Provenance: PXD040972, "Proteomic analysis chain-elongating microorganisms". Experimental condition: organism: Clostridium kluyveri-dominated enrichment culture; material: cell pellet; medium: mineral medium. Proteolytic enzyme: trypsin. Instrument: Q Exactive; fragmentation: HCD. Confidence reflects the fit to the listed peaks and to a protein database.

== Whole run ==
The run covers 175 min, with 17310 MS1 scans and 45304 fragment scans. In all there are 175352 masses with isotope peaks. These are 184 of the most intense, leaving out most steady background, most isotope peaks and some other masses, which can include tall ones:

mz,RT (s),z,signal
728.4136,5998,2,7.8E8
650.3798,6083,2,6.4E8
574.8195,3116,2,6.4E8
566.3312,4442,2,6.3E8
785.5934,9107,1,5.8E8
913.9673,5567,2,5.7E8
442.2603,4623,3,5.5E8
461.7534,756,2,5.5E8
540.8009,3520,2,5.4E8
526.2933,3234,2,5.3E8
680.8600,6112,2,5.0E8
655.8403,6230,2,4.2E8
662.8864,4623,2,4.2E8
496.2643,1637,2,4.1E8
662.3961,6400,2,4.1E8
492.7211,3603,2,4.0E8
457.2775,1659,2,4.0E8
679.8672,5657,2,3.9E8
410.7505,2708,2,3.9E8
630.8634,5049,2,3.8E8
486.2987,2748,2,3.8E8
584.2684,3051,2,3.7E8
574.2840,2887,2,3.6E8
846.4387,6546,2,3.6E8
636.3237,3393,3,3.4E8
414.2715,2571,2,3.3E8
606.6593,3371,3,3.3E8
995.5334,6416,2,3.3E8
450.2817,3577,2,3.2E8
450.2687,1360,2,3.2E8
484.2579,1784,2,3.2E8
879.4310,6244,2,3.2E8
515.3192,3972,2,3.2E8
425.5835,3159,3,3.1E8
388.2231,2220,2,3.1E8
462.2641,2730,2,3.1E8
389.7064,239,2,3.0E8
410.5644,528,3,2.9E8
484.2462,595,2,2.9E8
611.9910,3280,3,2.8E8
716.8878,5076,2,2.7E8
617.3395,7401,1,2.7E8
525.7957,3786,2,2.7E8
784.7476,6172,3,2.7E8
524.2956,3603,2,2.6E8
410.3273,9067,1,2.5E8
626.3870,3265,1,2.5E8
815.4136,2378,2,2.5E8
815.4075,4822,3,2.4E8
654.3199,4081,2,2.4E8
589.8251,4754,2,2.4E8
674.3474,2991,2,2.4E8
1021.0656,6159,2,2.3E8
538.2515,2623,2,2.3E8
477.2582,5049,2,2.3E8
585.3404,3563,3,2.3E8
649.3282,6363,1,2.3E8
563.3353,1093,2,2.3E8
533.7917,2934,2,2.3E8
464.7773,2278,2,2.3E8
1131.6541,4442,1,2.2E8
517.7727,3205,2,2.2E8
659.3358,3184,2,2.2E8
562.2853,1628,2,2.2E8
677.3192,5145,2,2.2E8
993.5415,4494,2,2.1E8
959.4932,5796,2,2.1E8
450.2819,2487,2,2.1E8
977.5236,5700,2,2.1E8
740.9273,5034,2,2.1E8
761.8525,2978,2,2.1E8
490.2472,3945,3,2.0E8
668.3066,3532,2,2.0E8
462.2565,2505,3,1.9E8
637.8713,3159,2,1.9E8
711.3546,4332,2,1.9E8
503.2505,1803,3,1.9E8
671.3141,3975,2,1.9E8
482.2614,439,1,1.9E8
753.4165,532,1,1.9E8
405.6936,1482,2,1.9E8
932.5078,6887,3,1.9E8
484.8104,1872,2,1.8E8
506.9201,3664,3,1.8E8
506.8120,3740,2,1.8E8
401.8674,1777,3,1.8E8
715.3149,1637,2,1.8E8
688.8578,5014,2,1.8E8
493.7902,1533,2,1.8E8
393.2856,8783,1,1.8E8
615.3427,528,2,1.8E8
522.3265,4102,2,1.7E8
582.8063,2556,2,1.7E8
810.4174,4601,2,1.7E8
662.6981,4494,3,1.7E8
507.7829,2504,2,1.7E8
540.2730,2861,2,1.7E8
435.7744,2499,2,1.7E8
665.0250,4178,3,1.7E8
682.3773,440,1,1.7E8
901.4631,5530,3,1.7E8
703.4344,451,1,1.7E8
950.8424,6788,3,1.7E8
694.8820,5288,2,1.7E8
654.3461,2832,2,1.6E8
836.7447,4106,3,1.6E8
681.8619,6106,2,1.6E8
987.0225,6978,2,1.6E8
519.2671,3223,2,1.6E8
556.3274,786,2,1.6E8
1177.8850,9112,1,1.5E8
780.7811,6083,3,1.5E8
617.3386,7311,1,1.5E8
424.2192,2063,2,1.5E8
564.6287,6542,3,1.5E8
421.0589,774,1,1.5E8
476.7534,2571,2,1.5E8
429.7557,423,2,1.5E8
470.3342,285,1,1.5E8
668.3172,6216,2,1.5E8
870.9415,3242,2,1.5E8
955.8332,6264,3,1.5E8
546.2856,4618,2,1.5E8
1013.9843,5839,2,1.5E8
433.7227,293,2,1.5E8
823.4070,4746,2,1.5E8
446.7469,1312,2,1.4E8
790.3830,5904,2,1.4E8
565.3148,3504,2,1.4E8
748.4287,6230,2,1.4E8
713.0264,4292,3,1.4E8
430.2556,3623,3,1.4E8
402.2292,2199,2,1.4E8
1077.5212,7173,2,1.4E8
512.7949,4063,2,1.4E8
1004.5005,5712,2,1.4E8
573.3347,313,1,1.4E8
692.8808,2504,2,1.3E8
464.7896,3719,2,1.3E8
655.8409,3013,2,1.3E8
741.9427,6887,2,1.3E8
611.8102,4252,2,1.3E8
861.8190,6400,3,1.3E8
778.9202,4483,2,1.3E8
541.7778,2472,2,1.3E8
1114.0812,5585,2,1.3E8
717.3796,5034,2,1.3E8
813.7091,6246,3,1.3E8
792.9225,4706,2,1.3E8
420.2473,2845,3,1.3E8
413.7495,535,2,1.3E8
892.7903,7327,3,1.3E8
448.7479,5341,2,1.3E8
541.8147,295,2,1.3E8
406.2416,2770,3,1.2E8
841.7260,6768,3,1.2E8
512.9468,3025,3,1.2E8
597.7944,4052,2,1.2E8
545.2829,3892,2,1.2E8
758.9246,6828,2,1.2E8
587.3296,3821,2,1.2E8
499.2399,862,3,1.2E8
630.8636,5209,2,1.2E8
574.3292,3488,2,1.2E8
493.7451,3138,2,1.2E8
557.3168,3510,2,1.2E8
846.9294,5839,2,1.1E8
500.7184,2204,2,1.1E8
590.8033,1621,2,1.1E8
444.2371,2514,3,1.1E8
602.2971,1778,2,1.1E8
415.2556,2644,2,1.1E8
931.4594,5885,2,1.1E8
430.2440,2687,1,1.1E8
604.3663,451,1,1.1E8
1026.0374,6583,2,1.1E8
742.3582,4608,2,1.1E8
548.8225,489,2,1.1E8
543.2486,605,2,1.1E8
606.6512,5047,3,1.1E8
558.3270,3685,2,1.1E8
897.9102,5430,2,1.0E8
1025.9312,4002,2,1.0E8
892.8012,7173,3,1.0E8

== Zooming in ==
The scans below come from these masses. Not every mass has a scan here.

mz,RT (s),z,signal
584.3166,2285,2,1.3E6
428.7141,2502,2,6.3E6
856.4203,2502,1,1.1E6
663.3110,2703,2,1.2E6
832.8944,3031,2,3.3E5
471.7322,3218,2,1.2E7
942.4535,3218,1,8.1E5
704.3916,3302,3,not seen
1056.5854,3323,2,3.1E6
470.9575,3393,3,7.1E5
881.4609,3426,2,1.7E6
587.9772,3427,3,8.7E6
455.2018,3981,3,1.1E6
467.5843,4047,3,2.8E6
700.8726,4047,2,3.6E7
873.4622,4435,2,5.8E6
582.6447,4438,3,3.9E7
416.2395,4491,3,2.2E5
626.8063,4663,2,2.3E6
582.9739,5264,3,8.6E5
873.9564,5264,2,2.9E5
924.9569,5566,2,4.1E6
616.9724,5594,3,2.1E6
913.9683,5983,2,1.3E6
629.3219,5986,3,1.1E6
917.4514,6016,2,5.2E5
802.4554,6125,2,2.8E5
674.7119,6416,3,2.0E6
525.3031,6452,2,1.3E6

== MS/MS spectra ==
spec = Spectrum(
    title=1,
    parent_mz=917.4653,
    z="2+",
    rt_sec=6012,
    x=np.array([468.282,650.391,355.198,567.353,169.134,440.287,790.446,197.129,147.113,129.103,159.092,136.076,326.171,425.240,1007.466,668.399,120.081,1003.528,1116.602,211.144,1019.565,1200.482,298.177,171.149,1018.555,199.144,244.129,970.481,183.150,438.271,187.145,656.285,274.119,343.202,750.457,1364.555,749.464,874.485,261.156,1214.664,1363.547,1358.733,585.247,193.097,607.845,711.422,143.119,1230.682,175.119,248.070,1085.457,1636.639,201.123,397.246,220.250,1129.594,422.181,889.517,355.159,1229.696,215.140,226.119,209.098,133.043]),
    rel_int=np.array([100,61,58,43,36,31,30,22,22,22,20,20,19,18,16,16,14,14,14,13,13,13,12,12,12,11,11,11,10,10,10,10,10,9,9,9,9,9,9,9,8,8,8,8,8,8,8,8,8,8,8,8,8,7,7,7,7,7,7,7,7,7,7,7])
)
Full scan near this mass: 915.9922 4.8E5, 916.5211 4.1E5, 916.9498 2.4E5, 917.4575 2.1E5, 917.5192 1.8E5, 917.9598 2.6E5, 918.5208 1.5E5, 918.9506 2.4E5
Labelled peaks: a2 at 129.10; Imm-C(cam) at 133.04; Imm-Y at 136.08; y1 at 147.11; b3-H2O at 226.12; b3 at 244.13; y6 at 711.42; y7 at 874.49; y8 at 1003.53; y9 at 1116.60; y10 at 1229.70; y11 at 1358.73
What it could be:
#1 GVSC(+57.02)AEIIEYTHNVLK via the M+1 peak | fairly high, 90%

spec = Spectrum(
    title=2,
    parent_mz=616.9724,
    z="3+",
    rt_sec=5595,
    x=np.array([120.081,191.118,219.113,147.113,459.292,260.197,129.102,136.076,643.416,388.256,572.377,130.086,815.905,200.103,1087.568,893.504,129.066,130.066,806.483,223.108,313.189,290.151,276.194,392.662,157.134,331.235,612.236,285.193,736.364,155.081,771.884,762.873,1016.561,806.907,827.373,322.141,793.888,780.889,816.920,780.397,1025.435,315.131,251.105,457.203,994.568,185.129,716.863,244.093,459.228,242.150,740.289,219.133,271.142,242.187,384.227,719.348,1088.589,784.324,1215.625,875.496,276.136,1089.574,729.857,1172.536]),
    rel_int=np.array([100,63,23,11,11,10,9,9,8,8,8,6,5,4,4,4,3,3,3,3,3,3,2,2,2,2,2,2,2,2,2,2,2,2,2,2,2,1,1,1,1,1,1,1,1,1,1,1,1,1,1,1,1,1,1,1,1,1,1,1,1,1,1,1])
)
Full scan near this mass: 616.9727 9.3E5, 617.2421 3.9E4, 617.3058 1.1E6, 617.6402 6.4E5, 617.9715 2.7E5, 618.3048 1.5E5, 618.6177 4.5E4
Labelled peaks: Imm-F at 120.08; AG internal at 129.07; y1-H2O at 129.10; y1-NH3 at 130.09; Imm-Y at 136.08; y1 at 147.11; AL-CO internal at 157.13; AL internal at 185.13; a2 at 191.12; QA internal at 200.10; b2 at 219.11; SY-CO internal at 223.11; LAG internal at 242.15; y2-H2O at 242.19; SY internal at 251.11; y2 at 260.20; FAG internal at 276.14; b3 at 290.15; ALAG internal at 313.19; SYA internal at 322.14; y3 at 331.24; y4 at 388.26; y5 at 459.29; y6 at 572.38; y7 at 643.42; y16-NH3^2+ at 771.88; y16^2+ at 780.40; b8 at 784.32; y8 at 806.48; y17-H2O^2+ at 806.91; y17^2+ at 815.91; y9-H2O at 875.50; y9 at 893.50; y10 at 994.57; b11-H2O at 1025.44
What it could be:
#1 AFAGADTQATSYALAGALK, carrying a sodium ion in place of a proton (+21.982 Da) at an undetermined site | fairly high, 90%

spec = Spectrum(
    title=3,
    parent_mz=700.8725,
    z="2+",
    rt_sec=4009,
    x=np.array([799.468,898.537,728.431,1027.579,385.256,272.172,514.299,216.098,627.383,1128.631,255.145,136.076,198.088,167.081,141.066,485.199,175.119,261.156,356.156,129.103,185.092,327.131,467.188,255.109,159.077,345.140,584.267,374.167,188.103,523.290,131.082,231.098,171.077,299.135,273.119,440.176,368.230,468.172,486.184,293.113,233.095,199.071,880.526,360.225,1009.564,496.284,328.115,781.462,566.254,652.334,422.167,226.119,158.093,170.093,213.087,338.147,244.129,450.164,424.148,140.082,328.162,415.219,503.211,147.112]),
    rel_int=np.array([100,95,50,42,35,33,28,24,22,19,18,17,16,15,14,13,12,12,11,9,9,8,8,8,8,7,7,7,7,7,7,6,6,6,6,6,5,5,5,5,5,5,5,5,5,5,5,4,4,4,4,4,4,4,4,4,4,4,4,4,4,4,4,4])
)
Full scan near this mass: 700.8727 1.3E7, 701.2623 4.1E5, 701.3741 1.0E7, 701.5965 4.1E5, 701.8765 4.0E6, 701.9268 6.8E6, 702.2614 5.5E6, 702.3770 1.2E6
Labelled peaks: a2 at 131.08; b2-H2O at 141.07; y1-NH3 at 158.09; b2 at 159.08; y1 at 175.12; TN-CO internal at 188.10; TN-H2O internal at 198.09; TE-H2O internal at 213.09; TN internal at 216.10; TE internal at 231.10; b3-H2O at 255.11; y2-NH3 at 255.15; y2 at 272.17; b3 at 273.12; NTE-H2O internal at 327.13; NTE internal at 345.14; b4-H2O at 356.16; y3-NH3 at 368.23; b4 at 374.17; y3 at 385.26; ATIE internal at 415.22; b5-H2O at 485.20; b5-NH3 at 486.18; y4-H2O at 496.28; b5 at 503.21; y4 at 514.30; b6-H2O at 584.27; y5 at 627.38; y6 at 728.43; y7-H2O at 781.46; y7 at 799.47; y8-H2O at 880.53; y8 at 898.54; y9-H2O at 1009.56; y9 at 1027.58; y10 at 1128.63
What it could be:
#1 GTNTEVATIELPR | high, 99%

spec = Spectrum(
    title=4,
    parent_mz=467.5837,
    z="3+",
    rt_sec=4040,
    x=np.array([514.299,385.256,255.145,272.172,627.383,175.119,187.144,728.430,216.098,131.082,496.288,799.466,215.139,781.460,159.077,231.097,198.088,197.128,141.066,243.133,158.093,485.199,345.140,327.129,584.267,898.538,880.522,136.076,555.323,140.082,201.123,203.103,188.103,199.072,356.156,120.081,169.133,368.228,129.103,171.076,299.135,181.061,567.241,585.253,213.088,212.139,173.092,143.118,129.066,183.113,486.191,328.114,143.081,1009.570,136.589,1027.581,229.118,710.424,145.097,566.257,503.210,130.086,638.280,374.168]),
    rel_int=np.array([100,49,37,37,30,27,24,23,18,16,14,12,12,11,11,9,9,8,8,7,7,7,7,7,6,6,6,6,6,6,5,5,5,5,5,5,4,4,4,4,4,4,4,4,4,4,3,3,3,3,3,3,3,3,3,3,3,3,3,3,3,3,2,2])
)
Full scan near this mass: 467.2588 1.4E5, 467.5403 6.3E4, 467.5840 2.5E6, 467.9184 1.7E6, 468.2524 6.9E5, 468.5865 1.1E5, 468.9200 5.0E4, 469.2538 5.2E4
The same neutral mass as scan 3, in a different charge state. The peaks in common include scan 3's y2, y3, y4, y5, y6, y7, y8 and y9.
Labelled peaks: a2 at 131.08; y2^2+ at 136.59; b2-H2O at 141.07; AT-CO internal at 145.10; y1-NH3 at 158.09; b2 at 159.08; AT internal at 173.09; y1 at 175.12; TI-CO internal at 187.14; TN-CO internal at 188.10; TI-H2O internal at 197.13; TN-H2O internal at 198.09; EV-CO internal at 201.12; TE-CO internal at 203.10; TE-H2O internal at 213.09; TI internal at 215.14; TN internal at 216.10; EV internal at 229.12; TE internal at 231.10; IE internal at 243.13; y2-NH3 at 255.15; y2 at 272.17; NTE-H2O internal at 327.13; NTE internal at 345.14; b4-H2O at 356.16; y3-NH3 at 368.23; b4 at 374.17; y3 at 385.26; b5-H2O at 485.20; y4-H2O at 496.29; b5 at 503.21; y4 at 514.30; b6-H2O at 584.27; b6-NH3 at 585.25; y5 at 627.38; y6-H2O at 710.42; y6 at 728.43; y7-H2O at 781.46; y7 at 799.47; y8-H2O at 880.52; y8 at 898.54; y9-H2O at 1009.57; y9 at 1027.58
What it could be:
#1 GTNTEVATIELPR | high, 99%

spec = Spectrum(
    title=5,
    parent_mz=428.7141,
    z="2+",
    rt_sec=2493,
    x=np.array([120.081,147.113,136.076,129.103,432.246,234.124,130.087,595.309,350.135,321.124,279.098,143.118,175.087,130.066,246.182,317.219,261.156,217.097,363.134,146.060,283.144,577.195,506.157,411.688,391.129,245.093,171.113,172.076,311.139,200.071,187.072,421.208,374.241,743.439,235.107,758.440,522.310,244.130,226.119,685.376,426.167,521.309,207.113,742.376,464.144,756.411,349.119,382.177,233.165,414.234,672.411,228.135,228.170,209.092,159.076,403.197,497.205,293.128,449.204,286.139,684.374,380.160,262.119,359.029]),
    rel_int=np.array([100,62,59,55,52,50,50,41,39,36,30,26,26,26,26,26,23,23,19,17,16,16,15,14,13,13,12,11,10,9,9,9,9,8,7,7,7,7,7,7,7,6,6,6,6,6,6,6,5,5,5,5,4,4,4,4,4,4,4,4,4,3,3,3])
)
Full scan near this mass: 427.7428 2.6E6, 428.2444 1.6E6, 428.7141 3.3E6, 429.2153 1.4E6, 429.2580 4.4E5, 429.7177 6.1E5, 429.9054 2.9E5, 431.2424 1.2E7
Labelled peaks: Imm-F at 120.08; y1-H2O at 129.10; y1-NH3 at 130.09; Imm-Y at 136.08; AV-CO internal at 143.12; y1 at 147.11; DA-CO internal at 159.08; AV internal at 171.11; DA internal at 187.07; y2-H2O at 228.17; a2 at 234.12; b2-NH3 at 245.09; y2 at 246.18; b2 at 262.12; YD internal at 279.10; FY-CO internal at 283.14; DAV internal at 286.14; FY internal at 311.14; y3 at 317.22; YDA internal at 350.14; y4-H2O at 414.23; FYD internal at 426.17; y4 at 432.25; YDAV internal at 449.20; FYDA internal at 497.21; y5 at 595.31; y6 at 742.38
What it could be:
#1 NFYDAVK | high, 99%

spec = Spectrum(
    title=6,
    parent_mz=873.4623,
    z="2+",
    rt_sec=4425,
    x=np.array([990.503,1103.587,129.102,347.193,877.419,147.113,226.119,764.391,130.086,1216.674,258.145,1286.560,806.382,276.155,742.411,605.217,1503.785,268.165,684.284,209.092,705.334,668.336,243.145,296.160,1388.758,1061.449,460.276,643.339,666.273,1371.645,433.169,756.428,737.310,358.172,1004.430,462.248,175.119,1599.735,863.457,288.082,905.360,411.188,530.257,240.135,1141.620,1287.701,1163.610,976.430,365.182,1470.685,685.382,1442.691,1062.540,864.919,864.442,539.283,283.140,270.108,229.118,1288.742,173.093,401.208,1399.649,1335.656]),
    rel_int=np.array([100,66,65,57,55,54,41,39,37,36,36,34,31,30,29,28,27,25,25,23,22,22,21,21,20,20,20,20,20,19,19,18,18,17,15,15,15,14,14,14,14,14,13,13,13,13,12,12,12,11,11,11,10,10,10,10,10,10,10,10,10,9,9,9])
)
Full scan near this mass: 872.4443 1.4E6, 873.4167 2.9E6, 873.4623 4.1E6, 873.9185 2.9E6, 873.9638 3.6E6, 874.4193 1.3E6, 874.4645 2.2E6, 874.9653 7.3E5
Labelled peaks: y1 at 175.12; b2-NH3 at 226.12; b2 at 243.15; b3 at 358.17; y4 at 462.25; b5 at 530.26; b6 at 643.34; y7 at 705.33; b7 at 756.43; y8 at 806.38; y9 at 877.42; y10 at 990.50; y11 at 1103.59; y12 at 1216.67; y13 at 1287.70; y14 at 1388.76; y15 at 1503.79
What it could be:
#1 NKDTALILATGGEGMVR | high, 99%

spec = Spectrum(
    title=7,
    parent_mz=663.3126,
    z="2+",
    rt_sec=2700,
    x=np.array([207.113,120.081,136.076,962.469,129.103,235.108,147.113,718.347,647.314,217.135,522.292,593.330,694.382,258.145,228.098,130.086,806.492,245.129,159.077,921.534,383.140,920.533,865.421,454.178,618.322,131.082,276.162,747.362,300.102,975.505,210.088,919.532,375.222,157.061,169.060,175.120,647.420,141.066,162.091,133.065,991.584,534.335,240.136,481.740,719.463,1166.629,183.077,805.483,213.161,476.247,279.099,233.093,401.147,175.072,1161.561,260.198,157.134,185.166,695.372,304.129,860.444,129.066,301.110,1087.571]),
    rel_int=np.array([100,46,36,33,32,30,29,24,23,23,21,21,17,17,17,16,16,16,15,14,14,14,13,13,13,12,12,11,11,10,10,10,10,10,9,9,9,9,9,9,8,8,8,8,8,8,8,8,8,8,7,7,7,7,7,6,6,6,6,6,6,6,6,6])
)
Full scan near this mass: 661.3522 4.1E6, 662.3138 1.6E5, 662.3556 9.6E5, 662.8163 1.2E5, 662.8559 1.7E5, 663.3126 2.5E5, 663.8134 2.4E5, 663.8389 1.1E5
Labelled peaks: Imm-F at 120.08; y1-H2O at 129.10; y1-NH3 at 130.09; y1 at 147.11; a2 at 207.11; b2 at 235.11; y2-NH3 at 258.15; y4 at 476.25; y9^2+ at 481.74; y6 at 647.31; y7 at 718.35; y8 at 865.42; y9 at 962.47
What it could be:
#1 SFEPFAGNSNQK | high, 99%

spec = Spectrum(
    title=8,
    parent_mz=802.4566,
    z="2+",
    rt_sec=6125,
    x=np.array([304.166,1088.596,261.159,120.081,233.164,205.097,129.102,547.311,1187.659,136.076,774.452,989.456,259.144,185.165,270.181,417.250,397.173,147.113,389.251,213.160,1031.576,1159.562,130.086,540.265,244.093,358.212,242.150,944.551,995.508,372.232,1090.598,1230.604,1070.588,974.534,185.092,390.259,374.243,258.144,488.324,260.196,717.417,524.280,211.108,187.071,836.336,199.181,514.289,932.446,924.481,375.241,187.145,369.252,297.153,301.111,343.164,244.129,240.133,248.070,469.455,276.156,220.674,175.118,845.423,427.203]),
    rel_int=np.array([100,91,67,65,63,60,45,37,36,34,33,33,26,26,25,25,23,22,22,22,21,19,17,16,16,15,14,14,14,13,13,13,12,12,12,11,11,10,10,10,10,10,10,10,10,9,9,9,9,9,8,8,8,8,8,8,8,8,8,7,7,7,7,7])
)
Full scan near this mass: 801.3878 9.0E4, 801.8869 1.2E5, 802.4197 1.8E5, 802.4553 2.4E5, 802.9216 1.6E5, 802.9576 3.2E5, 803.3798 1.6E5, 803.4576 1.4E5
Labelled peaks: Imm-F at 120.08; y1-H2O at 129.10; y1-NH3 at 130.09; y1 at 147.11; b2 at 205.10; VGS internal at 244.13; y2-H2O at 258.14; GVL internal at 270.18; y2 at 276.16; b3 at 304.17; GVLV internal at 369.25; b4 at 417.25; y5 at 547.31; y7 at 717.42; y10 at 944.55; y11 at 1031.58; y12-H2O at 1070.59; y12 at 1088.60; y13 at 1187.66
What it could be:
#1 FGVLVGSGIGGIGTIEK | high, 99%

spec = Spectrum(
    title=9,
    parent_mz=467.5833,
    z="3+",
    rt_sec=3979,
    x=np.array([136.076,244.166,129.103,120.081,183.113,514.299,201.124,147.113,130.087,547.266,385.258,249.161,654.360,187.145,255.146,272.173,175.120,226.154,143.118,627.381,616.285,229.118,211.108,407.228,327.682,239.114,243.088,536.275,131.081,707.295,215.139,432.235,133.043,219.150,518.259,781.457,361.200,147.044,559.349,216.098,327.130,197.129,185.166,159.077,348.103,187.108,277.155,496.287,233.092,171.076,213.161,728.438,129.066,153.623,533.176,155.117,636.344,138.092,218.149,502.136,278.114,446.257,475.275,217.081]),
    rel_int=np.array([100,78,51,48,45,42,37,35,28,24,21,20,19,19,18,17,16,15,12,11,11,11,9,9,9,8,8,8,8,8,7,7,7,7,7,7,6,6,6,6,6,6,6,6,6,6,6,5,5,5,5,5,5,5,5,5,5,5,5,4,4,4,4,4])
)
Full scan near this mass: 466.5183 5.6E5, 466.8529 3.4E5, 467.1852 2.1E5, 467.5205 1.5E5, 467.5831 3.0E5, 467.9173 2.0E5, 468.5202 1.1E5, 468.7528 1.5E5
Same precursor as scan 4. Shared peaks include scan 4's b2, y1, y2, y3, y4, y5 and y6.
Labelled peaks: a2 at 131.08; b2 at 159.08; y1 at 175.12; y2-NH3 at 255.15; y2 at 272.17; y3 at 385.26; y4-H2O at 496.29; y4 at 514.30; y5 at 627.38; y6 at 728.44; y7-H2O at 781.46
What it could be:
#1 GTNTEVATIELPR | high, 99%

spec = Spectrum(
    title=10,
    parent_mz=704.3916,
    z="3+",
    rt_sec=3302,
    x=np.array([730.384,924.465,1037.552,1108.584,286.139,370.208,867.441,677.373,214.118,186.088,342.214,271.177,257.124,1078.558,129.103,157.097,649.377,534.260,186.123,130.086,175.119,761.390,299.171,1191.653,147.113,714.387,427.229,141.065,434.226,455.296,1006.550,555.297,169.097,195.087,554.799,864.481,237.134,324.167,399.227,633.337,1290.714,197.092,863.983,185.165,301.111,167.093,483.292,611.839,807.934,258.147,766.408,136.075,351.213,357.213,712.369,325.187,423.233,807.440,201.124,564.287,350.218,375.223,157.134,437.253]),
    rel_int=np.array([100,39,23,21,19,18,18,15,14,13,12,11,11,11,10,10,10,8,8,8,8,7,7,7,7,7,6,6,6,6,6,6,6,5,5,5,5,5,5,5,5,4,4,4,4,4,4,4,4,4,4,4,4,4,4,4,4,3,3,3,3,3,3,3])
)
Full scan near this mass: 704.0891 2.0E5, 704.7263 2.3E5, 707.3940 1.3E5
Labelled peaks: a2 at 129.10; y1-NH3 at 130.09; y1 at 147.11; b2 at 157.10; a3 at 258.15; b3 at 286.14; y3-H2O at 357.21; y3 at 375.22; y12^2+ at 714.39; y14^2+ at 807.44; y15^2+ at 863.98; y15^2+ isotope at 864.48; y18^2+ at 1006.55; y9 at 1078.56; y10 at 1191.65; y11 at 1290.71
What it could be:
#1 VGEVISVHVIPRPHTDVEK | low, 60%
#2 VGELVSVHVIPRPHTDVEK | very low, 35%

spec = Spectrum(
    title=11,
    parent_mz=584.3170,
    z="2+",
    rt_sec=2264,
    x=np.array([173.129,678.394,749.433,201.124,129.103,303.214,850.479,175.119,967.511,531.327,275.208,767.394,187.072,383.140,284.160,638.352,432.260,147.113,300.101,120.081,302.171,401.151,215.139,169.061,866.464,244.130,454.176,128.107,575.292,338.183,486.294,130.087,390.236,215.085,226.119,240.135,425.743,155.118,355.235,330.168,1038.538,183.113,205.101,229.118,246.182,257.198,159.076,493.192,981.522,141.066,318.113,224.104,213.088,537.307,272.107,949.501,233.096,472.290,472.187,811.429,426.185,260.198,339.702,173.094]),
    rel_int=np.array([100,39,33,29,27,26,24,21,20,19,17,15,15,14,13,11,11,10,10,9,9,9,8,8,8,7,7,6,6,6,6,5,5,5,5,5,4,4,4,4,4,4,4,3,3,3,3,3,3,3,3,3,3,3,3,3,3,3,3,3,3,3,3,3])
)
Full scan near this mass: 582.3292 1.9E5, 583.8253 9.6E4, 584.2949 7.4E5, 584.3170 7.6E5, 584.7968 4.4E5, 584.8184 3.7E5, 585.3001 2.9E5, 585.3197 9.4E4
Labelled peaks: Imm-F at 120.08; y1-H2O at 129.10; y1-NH3 at 130.09; y1 at 147.11; a2 at 173.13; b2-H2O at 183.11; b2 at 201.12; y2-H2O at 257.20; y2 at 275.21; b3-H2O at 284.16; b3 at 302.17; TVE internal at 330.17; y3 at 390.24; ETFD internal at 493.19; y4 at 537.31; y5 at 638.35; y6 at 767.39; y7 at 866.46; y8-H2O at 949.50; y8 at 967.51
What it could be:
#1 SLTVETFDKK | medium, 75%

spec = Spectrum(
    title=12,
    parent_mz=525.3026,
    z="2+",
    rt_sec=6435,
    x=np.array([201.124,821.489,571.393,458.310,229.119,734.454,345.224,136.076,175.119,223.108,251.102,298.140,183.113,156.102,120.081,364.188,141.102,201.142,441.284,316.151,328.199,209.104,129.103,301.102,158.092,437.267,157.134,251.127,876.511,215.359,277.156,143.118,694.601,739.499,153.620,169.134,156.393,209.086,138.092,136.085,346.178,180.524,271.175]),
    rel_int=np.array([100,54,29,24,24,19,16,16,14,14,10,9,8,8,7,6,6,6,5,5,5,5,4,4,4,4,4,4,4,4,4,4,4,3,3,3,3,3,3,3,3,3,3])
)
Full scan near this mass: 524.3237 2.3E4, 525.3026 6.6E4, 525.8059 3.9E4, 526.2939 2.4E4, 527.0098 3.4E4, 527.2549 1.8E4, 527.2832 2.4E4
Labelled peaks: Imm-Y at 136.08; y1-NH3 at 158.09; y1 at 175.12; a2 at 201.12; SY-CO internal at 223.11; b2 at 229.12; SY internal at 251.10; y2-NH3 at 271.18; YL internal at 277.16; b3-H2O at 298.14; b3 at 316.15; y3-NH3 at 328.20; y3 at 345.22; LSY-H2O internal at 346.18; LSY internal at 364.19; y4-NH3 at 441.28; y4 at 458.31; y5 at 571.39; y6 at 734.45; y7 at 821.49
What it could be:
#1 DLSYLLGIR | high, 99%

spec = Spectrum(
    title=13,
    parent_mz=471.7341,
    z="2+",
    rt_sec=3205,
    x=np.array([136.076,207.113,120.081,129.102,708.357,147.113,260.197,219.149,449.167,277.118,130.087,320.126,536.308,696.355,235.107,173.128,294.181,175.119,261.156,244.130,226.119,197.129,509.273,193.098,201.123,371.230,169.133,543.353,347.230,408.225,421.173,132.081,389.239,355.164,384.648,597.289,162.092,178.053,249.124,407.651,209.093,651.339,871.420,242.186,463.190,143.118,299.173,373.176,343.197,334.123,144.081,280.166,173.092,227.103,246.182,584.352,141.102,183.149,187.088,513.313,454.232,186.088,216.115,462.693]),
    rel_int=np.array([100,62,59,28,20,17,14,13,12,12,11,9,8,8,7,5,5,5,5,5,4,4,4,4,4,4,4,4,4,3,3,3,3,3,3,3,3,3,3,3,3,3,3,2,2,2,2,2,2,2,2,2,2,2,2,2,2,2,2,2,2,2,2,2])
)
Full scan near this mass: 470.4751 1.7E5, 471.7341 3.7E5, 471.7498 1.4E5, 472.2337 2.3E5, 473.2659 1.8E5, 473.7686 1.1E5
Labelled peaks: Imm-F at 120.08; y1-H2O at 129.10; y1-NH3 at 130.09; Imm-Y at 136.08; y1 at 147.11; a2 at 207.11; b2 at 235.11; y2-H2O at 242.19; FE-CO internal at 249.12; y2 at 260.20; FE internal at 277.12; GDF internal at 320.13; y3-H2O at 371.23; y3 at 389.24; GDFE internal at 449.17; y4 at 536.31; y5 at 651.34; y6 at 708.36; y7 at 871.42
What it could be:
#1 AYGDFEIK | high, 99%

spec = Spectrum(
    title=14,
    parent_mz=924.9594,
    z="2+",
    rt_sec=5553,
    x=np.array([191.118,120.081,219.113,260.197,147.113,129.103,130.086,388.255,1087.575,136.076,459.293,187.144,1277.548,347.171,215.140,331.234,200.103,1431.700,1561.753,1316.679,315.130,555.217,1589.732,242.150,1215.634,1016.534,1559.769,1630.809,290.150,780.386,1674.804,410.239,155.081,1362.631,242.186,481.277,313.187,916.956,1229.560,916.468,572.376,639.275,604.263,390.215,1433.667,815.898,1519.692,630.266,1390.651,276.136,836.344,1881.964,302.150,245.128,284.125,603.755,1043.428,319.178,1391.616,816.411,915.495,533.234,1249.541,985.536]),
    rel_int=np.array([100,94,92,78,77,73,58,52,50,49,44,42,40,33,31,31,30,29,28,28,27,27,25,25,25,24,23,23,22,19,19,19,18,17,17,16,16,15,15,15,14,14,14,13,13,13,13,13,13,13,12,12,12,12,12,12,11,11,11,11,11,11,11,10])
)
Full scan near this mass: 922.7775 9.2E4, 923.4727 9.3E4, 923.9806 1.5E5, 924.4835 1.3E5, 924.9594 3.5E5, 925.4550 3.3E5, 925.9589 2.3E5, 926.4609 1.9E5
The same neutral mass and time as scan 2, whose b3, y2, y3, y4, y5, y6, y16^2+ and y17^2+ are here too. So this is probably the same peptide, though this scan can't settle it alone.
Labelled peaks: no ion series assigned
What it could be: unidentified

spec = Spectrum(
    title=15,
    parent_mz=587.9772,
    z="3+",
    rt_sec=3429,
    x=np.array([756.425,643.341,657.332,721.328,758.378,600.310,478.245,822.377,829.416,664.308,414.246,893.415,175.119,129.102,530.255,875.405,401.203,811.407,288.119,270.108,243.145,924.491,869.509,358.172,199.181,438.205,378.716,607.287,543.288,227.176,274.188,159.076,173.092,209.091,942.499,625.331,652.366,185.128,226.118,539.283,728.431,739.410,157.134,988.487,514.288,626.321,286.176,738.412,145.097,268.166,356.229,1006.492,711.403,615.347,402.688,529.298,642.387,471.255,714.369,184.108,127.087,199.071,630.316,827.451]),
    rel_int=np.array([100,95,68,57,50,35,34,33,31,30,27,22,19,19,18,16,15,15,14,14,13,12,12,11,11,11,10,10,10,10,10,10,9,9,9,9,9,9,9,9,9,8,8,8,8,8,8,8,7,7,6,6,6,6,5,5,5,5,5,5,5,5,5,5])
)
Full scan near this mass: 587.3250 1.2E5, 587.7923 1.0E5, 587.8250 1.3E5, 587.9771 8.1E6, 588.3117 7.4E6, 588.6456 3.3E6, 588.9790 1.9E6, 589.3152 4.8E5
Relative to scan 6, the neutral mass is about 16.00 Da heavier. Recurring here: that scan's b2, b3, b5, b6, b7 and y1. Shifted by that mass: that scan's y4 to 478.25, y7 to 721.33, y8 to 822.38, y9 to 893.42, y10 to 1006.49.
Labelled peaks: TA-CO internal at 145.10; AL-CO internal at 157.13; TG internal at 159.08; TA internal at 173.09; y1 at 175.12; AL internal at 185.13; LI-CO internal at 199.18; b2-NH3 at 226.12; LI internal at 227.18; b2 at 243.15; TAL-H2O internal at 268.17; DTA-H2O internal at 270.11; y2 at 274.19; TAL internal at 286.18; DTA internal at 288.12; b3 at 358.17; b7^2+ at 378.72; DTAL internal at 401.20; y8-H2O^2+ at 402.69; y4-CH4SO at 414.25; y9-H2O^2+ at 438.21; y4 at 478.25; b5 at 530.26; y5-CH4SO at 543.29; y6-CH4SO at 600.31; y5 at 607.29; a6 at 615.35; b6-H2O at 625.33; b6-NH3 at 626.32; b6 at 643.34; y7-CH4SO at 657.33; y6 at 664.31; y7 at 721.33; a7 at 728.43; b7-H2O at 738.41; b7 at 756.43; y8-CH4SO at 758.38; y8 at 822.38; y9-CH4SO at 829.42; b8 at 869.51; y9-H2O at 875.41; y9 at 893.42; y10-CH4SO at 942.50; y10-H2O at 988.49; y10 at 1006.49
What it could be:
#1 NKDTALILATGGEGM(+15.99)VR | high, 99%

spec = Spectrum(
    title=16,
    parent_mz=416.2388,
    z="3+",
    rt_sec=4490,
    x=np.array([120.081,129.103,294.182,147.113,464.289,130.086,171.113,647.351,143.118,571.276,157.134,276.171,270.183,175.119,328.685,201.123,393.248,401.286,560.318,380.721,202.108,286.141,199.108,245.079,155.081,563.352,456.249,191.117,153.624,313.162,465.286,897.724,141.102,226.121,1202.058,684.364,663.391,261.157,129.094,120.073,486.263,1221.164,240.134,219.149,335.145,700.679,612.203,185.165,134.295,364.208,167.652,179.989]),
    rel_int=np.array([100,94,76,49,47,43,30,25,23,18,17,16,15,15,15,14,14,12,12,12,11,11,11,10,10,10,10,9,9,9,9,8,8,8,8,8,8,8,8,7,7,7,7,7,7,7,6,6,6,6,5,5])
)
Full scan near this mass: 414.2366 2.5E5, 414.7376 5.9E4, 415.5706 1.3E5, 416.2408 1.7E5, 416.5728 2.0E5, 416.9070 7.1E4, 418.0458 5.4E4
Labelled peaks: Imm-F at 120.08; y1-H2O at 129.10; y1-NH3 at 130.09; y1 at 147.11; a2 at 171.11; b2 at 199.11; ED internal at 245.08; VAV internal at 270.18; y2-H2O at 276.17; b5^2+ at 286.14; y2 at 294.18; y3 at 393.25; b4 at 456.25; y4 at 464.29; y5 at 563.35; b5 at 571.28; b6 at 684.36
What it could be:
#1 PTKEDLVAVFK | high, 99%

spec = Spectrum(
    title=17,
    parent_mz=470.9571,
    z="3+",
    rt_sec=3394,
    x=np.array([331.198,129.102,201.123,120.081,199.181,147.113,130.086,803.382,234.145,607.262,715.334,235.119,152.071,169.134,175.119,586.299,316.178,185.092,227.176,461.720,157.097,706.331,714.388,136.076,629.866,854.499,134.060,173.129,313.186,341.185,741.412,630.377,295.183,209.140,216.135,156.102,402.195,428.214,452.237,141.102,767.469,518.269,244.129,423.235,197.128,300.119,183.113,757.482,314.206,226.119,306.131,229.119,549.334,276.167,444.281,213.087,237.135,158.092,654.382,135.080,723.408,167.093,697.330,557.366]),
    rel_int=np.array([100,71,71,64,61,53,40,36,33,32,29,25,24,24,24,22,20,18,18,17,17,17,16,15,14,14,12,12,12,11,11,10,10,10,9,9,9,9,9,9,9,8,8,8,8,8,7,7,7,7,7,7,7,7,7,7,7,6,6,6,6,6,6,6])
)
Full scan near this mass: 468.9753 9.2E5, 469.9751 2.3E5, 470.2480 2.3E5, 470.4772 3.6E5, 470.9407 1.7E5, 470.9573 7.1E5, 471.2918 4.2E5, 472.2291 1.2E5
Labelled peaks: y1-H2O at 129.10; y1-NH3 at 130.09; y1 at 147.11; y3-H2O^2+ at 157.10; a2 at 199.18; y2-H2O at 216.14; b2 at 227.18; y2 at 234.15; SPD internal at 300.12; y3-H2O at 313.19; b3 at 314.21; y3 at 331.20; PDK internal at 341.19; SPDK internal at 428.21; y4 at 444.28; y10^2+ at 549.33; y5 at 557.37; b6 at 654.38; y7 at 757.48; b8 at 854.50
What it could be:
#1 ILSPDKTVLIPSK | high, 99%

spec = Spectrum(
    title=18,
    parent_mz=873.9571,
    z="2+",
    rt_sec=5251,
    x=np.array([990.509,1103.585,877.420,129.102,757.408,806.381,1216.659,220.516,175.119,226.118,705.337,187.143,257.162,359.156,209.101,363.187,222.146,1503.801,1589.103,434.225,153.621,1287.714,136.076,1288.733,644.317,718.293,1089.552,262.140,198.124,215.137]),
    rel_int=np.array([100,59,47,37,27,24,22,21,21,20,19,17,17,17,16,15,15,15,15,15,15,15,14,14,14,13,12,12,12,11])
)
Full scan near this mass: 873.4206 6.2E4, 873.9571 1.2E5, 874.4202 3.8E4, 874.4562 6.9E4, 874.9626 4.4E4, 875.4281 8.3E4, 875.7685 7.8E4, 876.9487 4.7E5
Compared with scan 6, the neutral mass is about 0.99 Da heavier. Shared peaks include scan 6's y7, y8, y9, y10, y11, y12, y13 and y15. Moved by the same mass: scan 6's b3 to 359.16, b6 to 644.32, b7 to 757.41.
Labelled peaks: y1 at 175.12; b2-H2O at 226.12; y2-NH3 at 257.16; b3 at 359.16; b6 at 644.32; y7 at 705.34; b7 at 757.41; y8 at 806.38; y9 at 877.42; y10 at 990.51; y11 at 1103.59; y12 at 1216.66; y13 at 1287.71; y15 at 1503.80
What it could be:
#1 N(+0.98)KDTALILATGGEGMVR | fairly high, 95%

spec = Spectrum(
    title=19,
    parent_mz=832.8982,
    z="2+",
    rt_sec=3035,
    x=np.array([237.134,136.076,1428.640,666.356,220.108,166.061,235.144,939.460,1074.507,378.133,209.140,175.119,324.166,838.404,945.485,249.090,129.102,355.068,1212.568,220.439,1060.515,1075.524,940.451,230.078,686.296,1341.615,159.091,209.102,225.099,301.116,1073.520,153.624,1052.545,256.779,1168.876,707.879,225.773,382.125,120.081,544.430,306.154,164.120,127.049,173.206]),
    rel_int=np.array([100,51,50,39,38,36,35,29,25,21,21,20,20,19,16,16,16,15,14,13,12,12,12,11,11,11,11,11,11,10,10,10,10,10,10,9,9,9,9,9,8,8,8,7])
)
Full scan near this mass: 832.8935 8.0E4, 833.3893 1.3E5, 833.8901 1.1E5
Labelled peaks: Imm-F at 120.08; y1 at 175.12; a2 at 209.14; HS internal at 225.10; b2 at 237.13; b3-H2O at 306.15; b3 at 324.17; y6 at 666.36; y8 at 838.40; y9 at 939.46; y10 at 1052.55; y11 at 1212.57; y12 at 1341.62; y13 at 1428.64
What it could be:
#1 VHSEC(+57.02)LTGDTFGSVR | fairly high, 90%

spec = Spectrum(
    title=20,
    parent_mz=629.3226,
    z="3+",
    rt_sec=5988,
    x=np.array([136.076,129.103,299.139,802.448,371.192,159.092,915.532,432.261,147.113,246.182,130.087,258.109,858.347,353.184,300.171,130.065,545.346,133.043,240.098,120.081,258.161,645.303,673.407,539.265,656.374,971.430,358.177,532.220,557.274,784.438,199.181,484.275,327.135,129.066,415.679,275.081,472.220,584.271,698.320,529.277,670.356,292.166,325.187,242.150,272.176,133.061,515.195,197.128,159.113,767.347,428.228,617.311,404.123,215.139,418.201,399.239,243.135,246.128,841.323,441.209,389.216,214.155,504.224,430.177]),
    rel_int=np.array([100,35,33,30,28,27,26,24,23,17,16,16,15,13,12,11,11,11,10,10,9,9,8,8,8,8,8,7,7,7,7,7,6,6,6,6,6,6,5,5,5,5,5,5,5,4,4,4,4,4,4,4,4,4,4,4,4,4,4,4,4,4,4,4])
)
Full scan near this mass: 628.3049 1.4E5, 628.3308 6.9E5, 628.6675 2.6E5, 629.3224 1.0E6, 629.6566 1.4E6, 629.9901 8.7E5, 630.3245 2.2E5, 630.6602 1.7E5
Labelled peaks: y1-H2O at 129.10; y1-NH3 at 130.09; Imm-C(cam) at 133.04; Imm-Y at 136.08; y1 at 147.11; Imm-W at 159.09; QL-CO internal at 214.16; IE-CO internal at 215.14; EQ-H2O internal at 240.10; QL internal at 242.15; IE internal at 243.14; y2 at 246.18; EQ internal at 258.11; LW-CO internal at 272.18; NC(+57.02) internal at 275.08; YK internal at 292.17; a2 at 299.14; LW internal at 300.17; b2 at 327.14; IEQ-H2O internal at 353.18; IEQ internal at 371.19; LWV internal at 399.24; ENC(+57.02) internal at 404.12; QLW internal at 428.23; y3 at 432.26; LIEQ internal at 484.28; KENC(+57.02) internal at 532.22; y4 at 545.35; EQLW internal at 557.27; b4 at 584.27; y5-NH3 at 656.37; y5 at 673.41; b5 at 698.32; y6-H2O at 784.44; y6 at 802.45; b6-NH3 at 841.32; b6 at 858.35; y7 at 915.53; b7 at 971.43
What it could be:
#1 YYKENC(+57.02)LIEQLWVK | high, 99%

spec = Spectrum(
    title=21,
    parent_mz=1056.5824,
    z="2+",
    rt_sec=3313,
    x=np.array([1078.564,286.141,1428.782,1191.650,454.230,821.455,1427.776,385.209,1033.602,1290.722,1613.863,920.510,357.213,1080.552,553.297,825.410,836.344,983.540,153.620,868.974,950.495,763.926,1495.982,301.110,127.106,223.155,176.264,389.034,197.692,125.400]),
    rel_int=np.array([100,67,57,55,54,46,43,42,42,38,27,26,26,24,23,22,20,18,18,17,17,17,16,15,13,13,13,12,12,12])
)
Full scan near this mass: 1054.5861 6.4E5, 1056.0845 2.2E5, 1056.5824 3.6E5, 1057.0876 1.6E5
Labelled peaks: b3 at 286.14; y3-H2O at 357.21; b4 at 385.21; y13^2+ at 763.93; b8 at 821.46; y7 at 825.41; b16^2+ at 868.97; b9 at 920.51; b10 at 1033.60; y9 at 1078.56; y10 at 1191.65; y11 at 1290.72; y12 at 1427.78; y12 isotope at 1428.78; y14 at 1613.86
What it could be:
#1 VGEVISVHVIPRPHTDVEK via the M+1 peak | fairly high, 95%

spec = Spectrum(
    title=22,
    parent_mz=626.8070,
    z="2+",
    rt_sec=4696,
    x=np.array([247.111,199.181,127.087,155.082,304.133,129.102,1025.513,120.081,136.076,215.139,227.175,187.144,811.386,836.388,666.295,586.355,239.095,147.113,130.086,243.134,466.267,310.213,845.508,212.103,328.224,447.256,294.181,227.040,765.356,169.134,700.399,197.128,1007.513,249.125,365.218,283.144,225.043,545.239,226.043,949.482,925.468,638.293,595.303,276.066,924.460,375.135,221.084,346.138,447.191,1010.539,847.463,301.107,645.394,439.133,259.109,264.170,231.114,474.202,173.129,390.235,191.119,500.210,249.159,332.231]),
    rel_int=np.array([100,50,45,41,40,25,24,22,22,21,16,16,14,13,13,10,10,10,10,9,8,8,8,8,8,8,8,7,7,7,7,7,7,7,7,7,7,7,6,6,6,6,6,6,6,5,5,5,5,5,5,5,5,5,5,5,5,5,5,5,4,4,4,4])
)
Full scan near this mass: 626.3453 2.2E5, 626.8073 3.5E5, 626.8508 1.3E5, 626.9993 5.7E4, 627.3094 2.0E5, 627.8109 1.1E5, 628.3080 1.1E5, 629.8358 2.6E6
Labelled peaks: Imm-Y at 136.08; y2 at 247.11; a2 at 264.17; y3 at 304.13; DC(+57.02)V internal at 375.14; DC(+57.02)VV internal at 474.20; a5 at 638.29; b5 at 666.30; b6 at 765.36; b7 at 836.39; b8 at 949.48
What it could be:
#1 KYDC(+57.02)VVAIGPM | high, 99%

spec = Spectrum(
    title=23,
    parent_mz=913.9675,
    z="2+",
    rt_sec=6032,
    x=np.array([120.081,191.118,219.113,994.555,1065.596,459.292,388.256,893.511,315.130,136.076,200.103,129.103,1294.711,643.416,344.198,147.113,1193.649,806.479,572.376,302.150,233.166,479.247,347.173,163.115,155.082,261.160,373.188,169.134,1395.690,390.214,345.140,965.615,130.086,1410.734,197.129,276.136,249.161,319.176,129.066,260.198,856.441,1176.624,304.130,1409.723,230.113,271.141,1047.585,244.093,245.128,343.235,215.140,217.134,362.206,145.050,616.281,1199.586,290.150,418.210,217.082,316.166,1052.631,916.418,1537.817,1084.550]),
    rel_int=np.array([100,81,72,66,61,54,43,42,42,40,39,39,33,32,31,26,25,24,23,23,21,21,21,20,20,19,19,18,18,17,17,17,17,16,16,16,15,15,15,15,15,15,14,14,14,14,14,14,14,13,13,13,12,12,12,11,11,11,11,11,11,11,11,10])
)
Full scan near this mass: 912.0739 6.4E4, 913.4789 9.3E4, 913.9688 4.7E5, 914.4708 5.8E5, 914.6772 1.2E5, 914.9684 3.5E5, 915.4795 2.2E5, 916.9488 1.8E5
Compared with scan 2, this peptide measures about 21.97 Da lighter. Recurring here: that scan's y2, y4, y5, y6, y7, y8, y9 and y10.
Labelled peaks: Imm-F at 120.08; AG internal at 129.07; y1-H2O at 129.10; y1-NH3 at 130.09; Imm-Y at 136.08; y1 at 147.11; a2 at 191.12; QA internal at 200.10; DT internal at 217.08; b2 at 219.11; TQ internal at 230.11; GAD internal at 244.09; y2 at 260.20; FAG internal at 276.14; b3 at 290.15; AGAD internal at 315.13; a4 at 319.18; DTQ internal at 345.14; b4 at 347.17; y4 at 388.26; a5 at 390.21; b5 at 418.21; y5 at 459.29; y6 at 572.38; b7-H2O at 616.28; y7 at 643.42; y8 at 806.48; y9 at 893.51; b10-H2O at 916.42; y10 at 994.56; y11-H2O at 1047.59; y11 at 1065.60; y12-NH3 at 1176.62; y12 at 1193.65; y13 at 1294.71; y14 at 1409.72; y14 isotope at 1410.73
What it could be:
#1 AFAGADTQATSYALAGALK | high, 99%

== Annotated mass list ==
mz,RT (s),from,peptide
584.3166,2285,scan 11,SLTVETFDKK (uncertain)
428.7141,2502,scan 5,NFYDAVK
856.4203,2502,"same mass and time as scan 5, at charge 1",NFYDAVK
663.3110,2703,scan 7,SFEPFAGNSNQK
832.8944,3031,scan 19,VHSEC(+57.02)LTGDTFGSVR
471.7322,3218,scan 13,AYGDFEIK
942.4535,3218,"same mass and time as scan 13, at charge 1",AYGDFEIK
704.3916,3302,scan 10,VGEVISVHVIPRPHTDVEK (uncertain)
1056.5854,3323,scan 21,VGEVISVHVIPRPHTDVEK via the M+1 peak
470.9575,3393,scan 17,ILSPDKTVLIPSK
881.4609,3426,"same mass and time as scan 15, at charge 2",NKDTALILATGGEGM(+15.99)VR
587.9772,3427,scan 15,NKDTALILATGGEGM(+15.99)VR
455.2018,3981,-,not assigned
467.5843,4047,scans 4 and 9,GTNTEVATIELPR
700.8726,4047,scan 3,GTNTEVATIELPR
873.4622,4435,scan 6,NKDTALILATGGEGMVR
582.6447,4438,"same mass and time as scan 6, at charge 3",NKDTALILATGGEGMVR
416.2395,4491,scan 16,PTKEDLVAVFK
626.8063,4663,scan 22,KYDC(+57.02)VVAIGPM
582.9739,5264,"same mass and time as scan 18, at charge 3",N(+0.98)KDTALILATGGEGMVR
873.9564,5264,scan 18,N(+0.98)KDTALILATGGEGMVR
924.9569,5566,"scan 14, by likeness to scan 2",AFAGADTQATSYALAGALK with a sodium ion in place of a proton (+21.982 Da); the site is not settled
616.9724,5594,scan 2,"AFAGADTQATSYALAGALK, carrying a sodium ion in place of a proton (+21.982 Da) at an undetermined site"
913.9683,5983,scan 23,AFAGADTQATSYALAGALK
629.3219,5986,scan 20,YYKENC(+57.02)LIEQLWVK
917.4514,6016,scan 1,GVSC(+57.02)AEIIEYTHNVLK via the M+1 peak
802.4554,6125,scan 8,FGVLVGSGIGGIGTIEK
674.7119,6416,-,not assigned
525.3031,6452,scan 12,DLSYLLGIR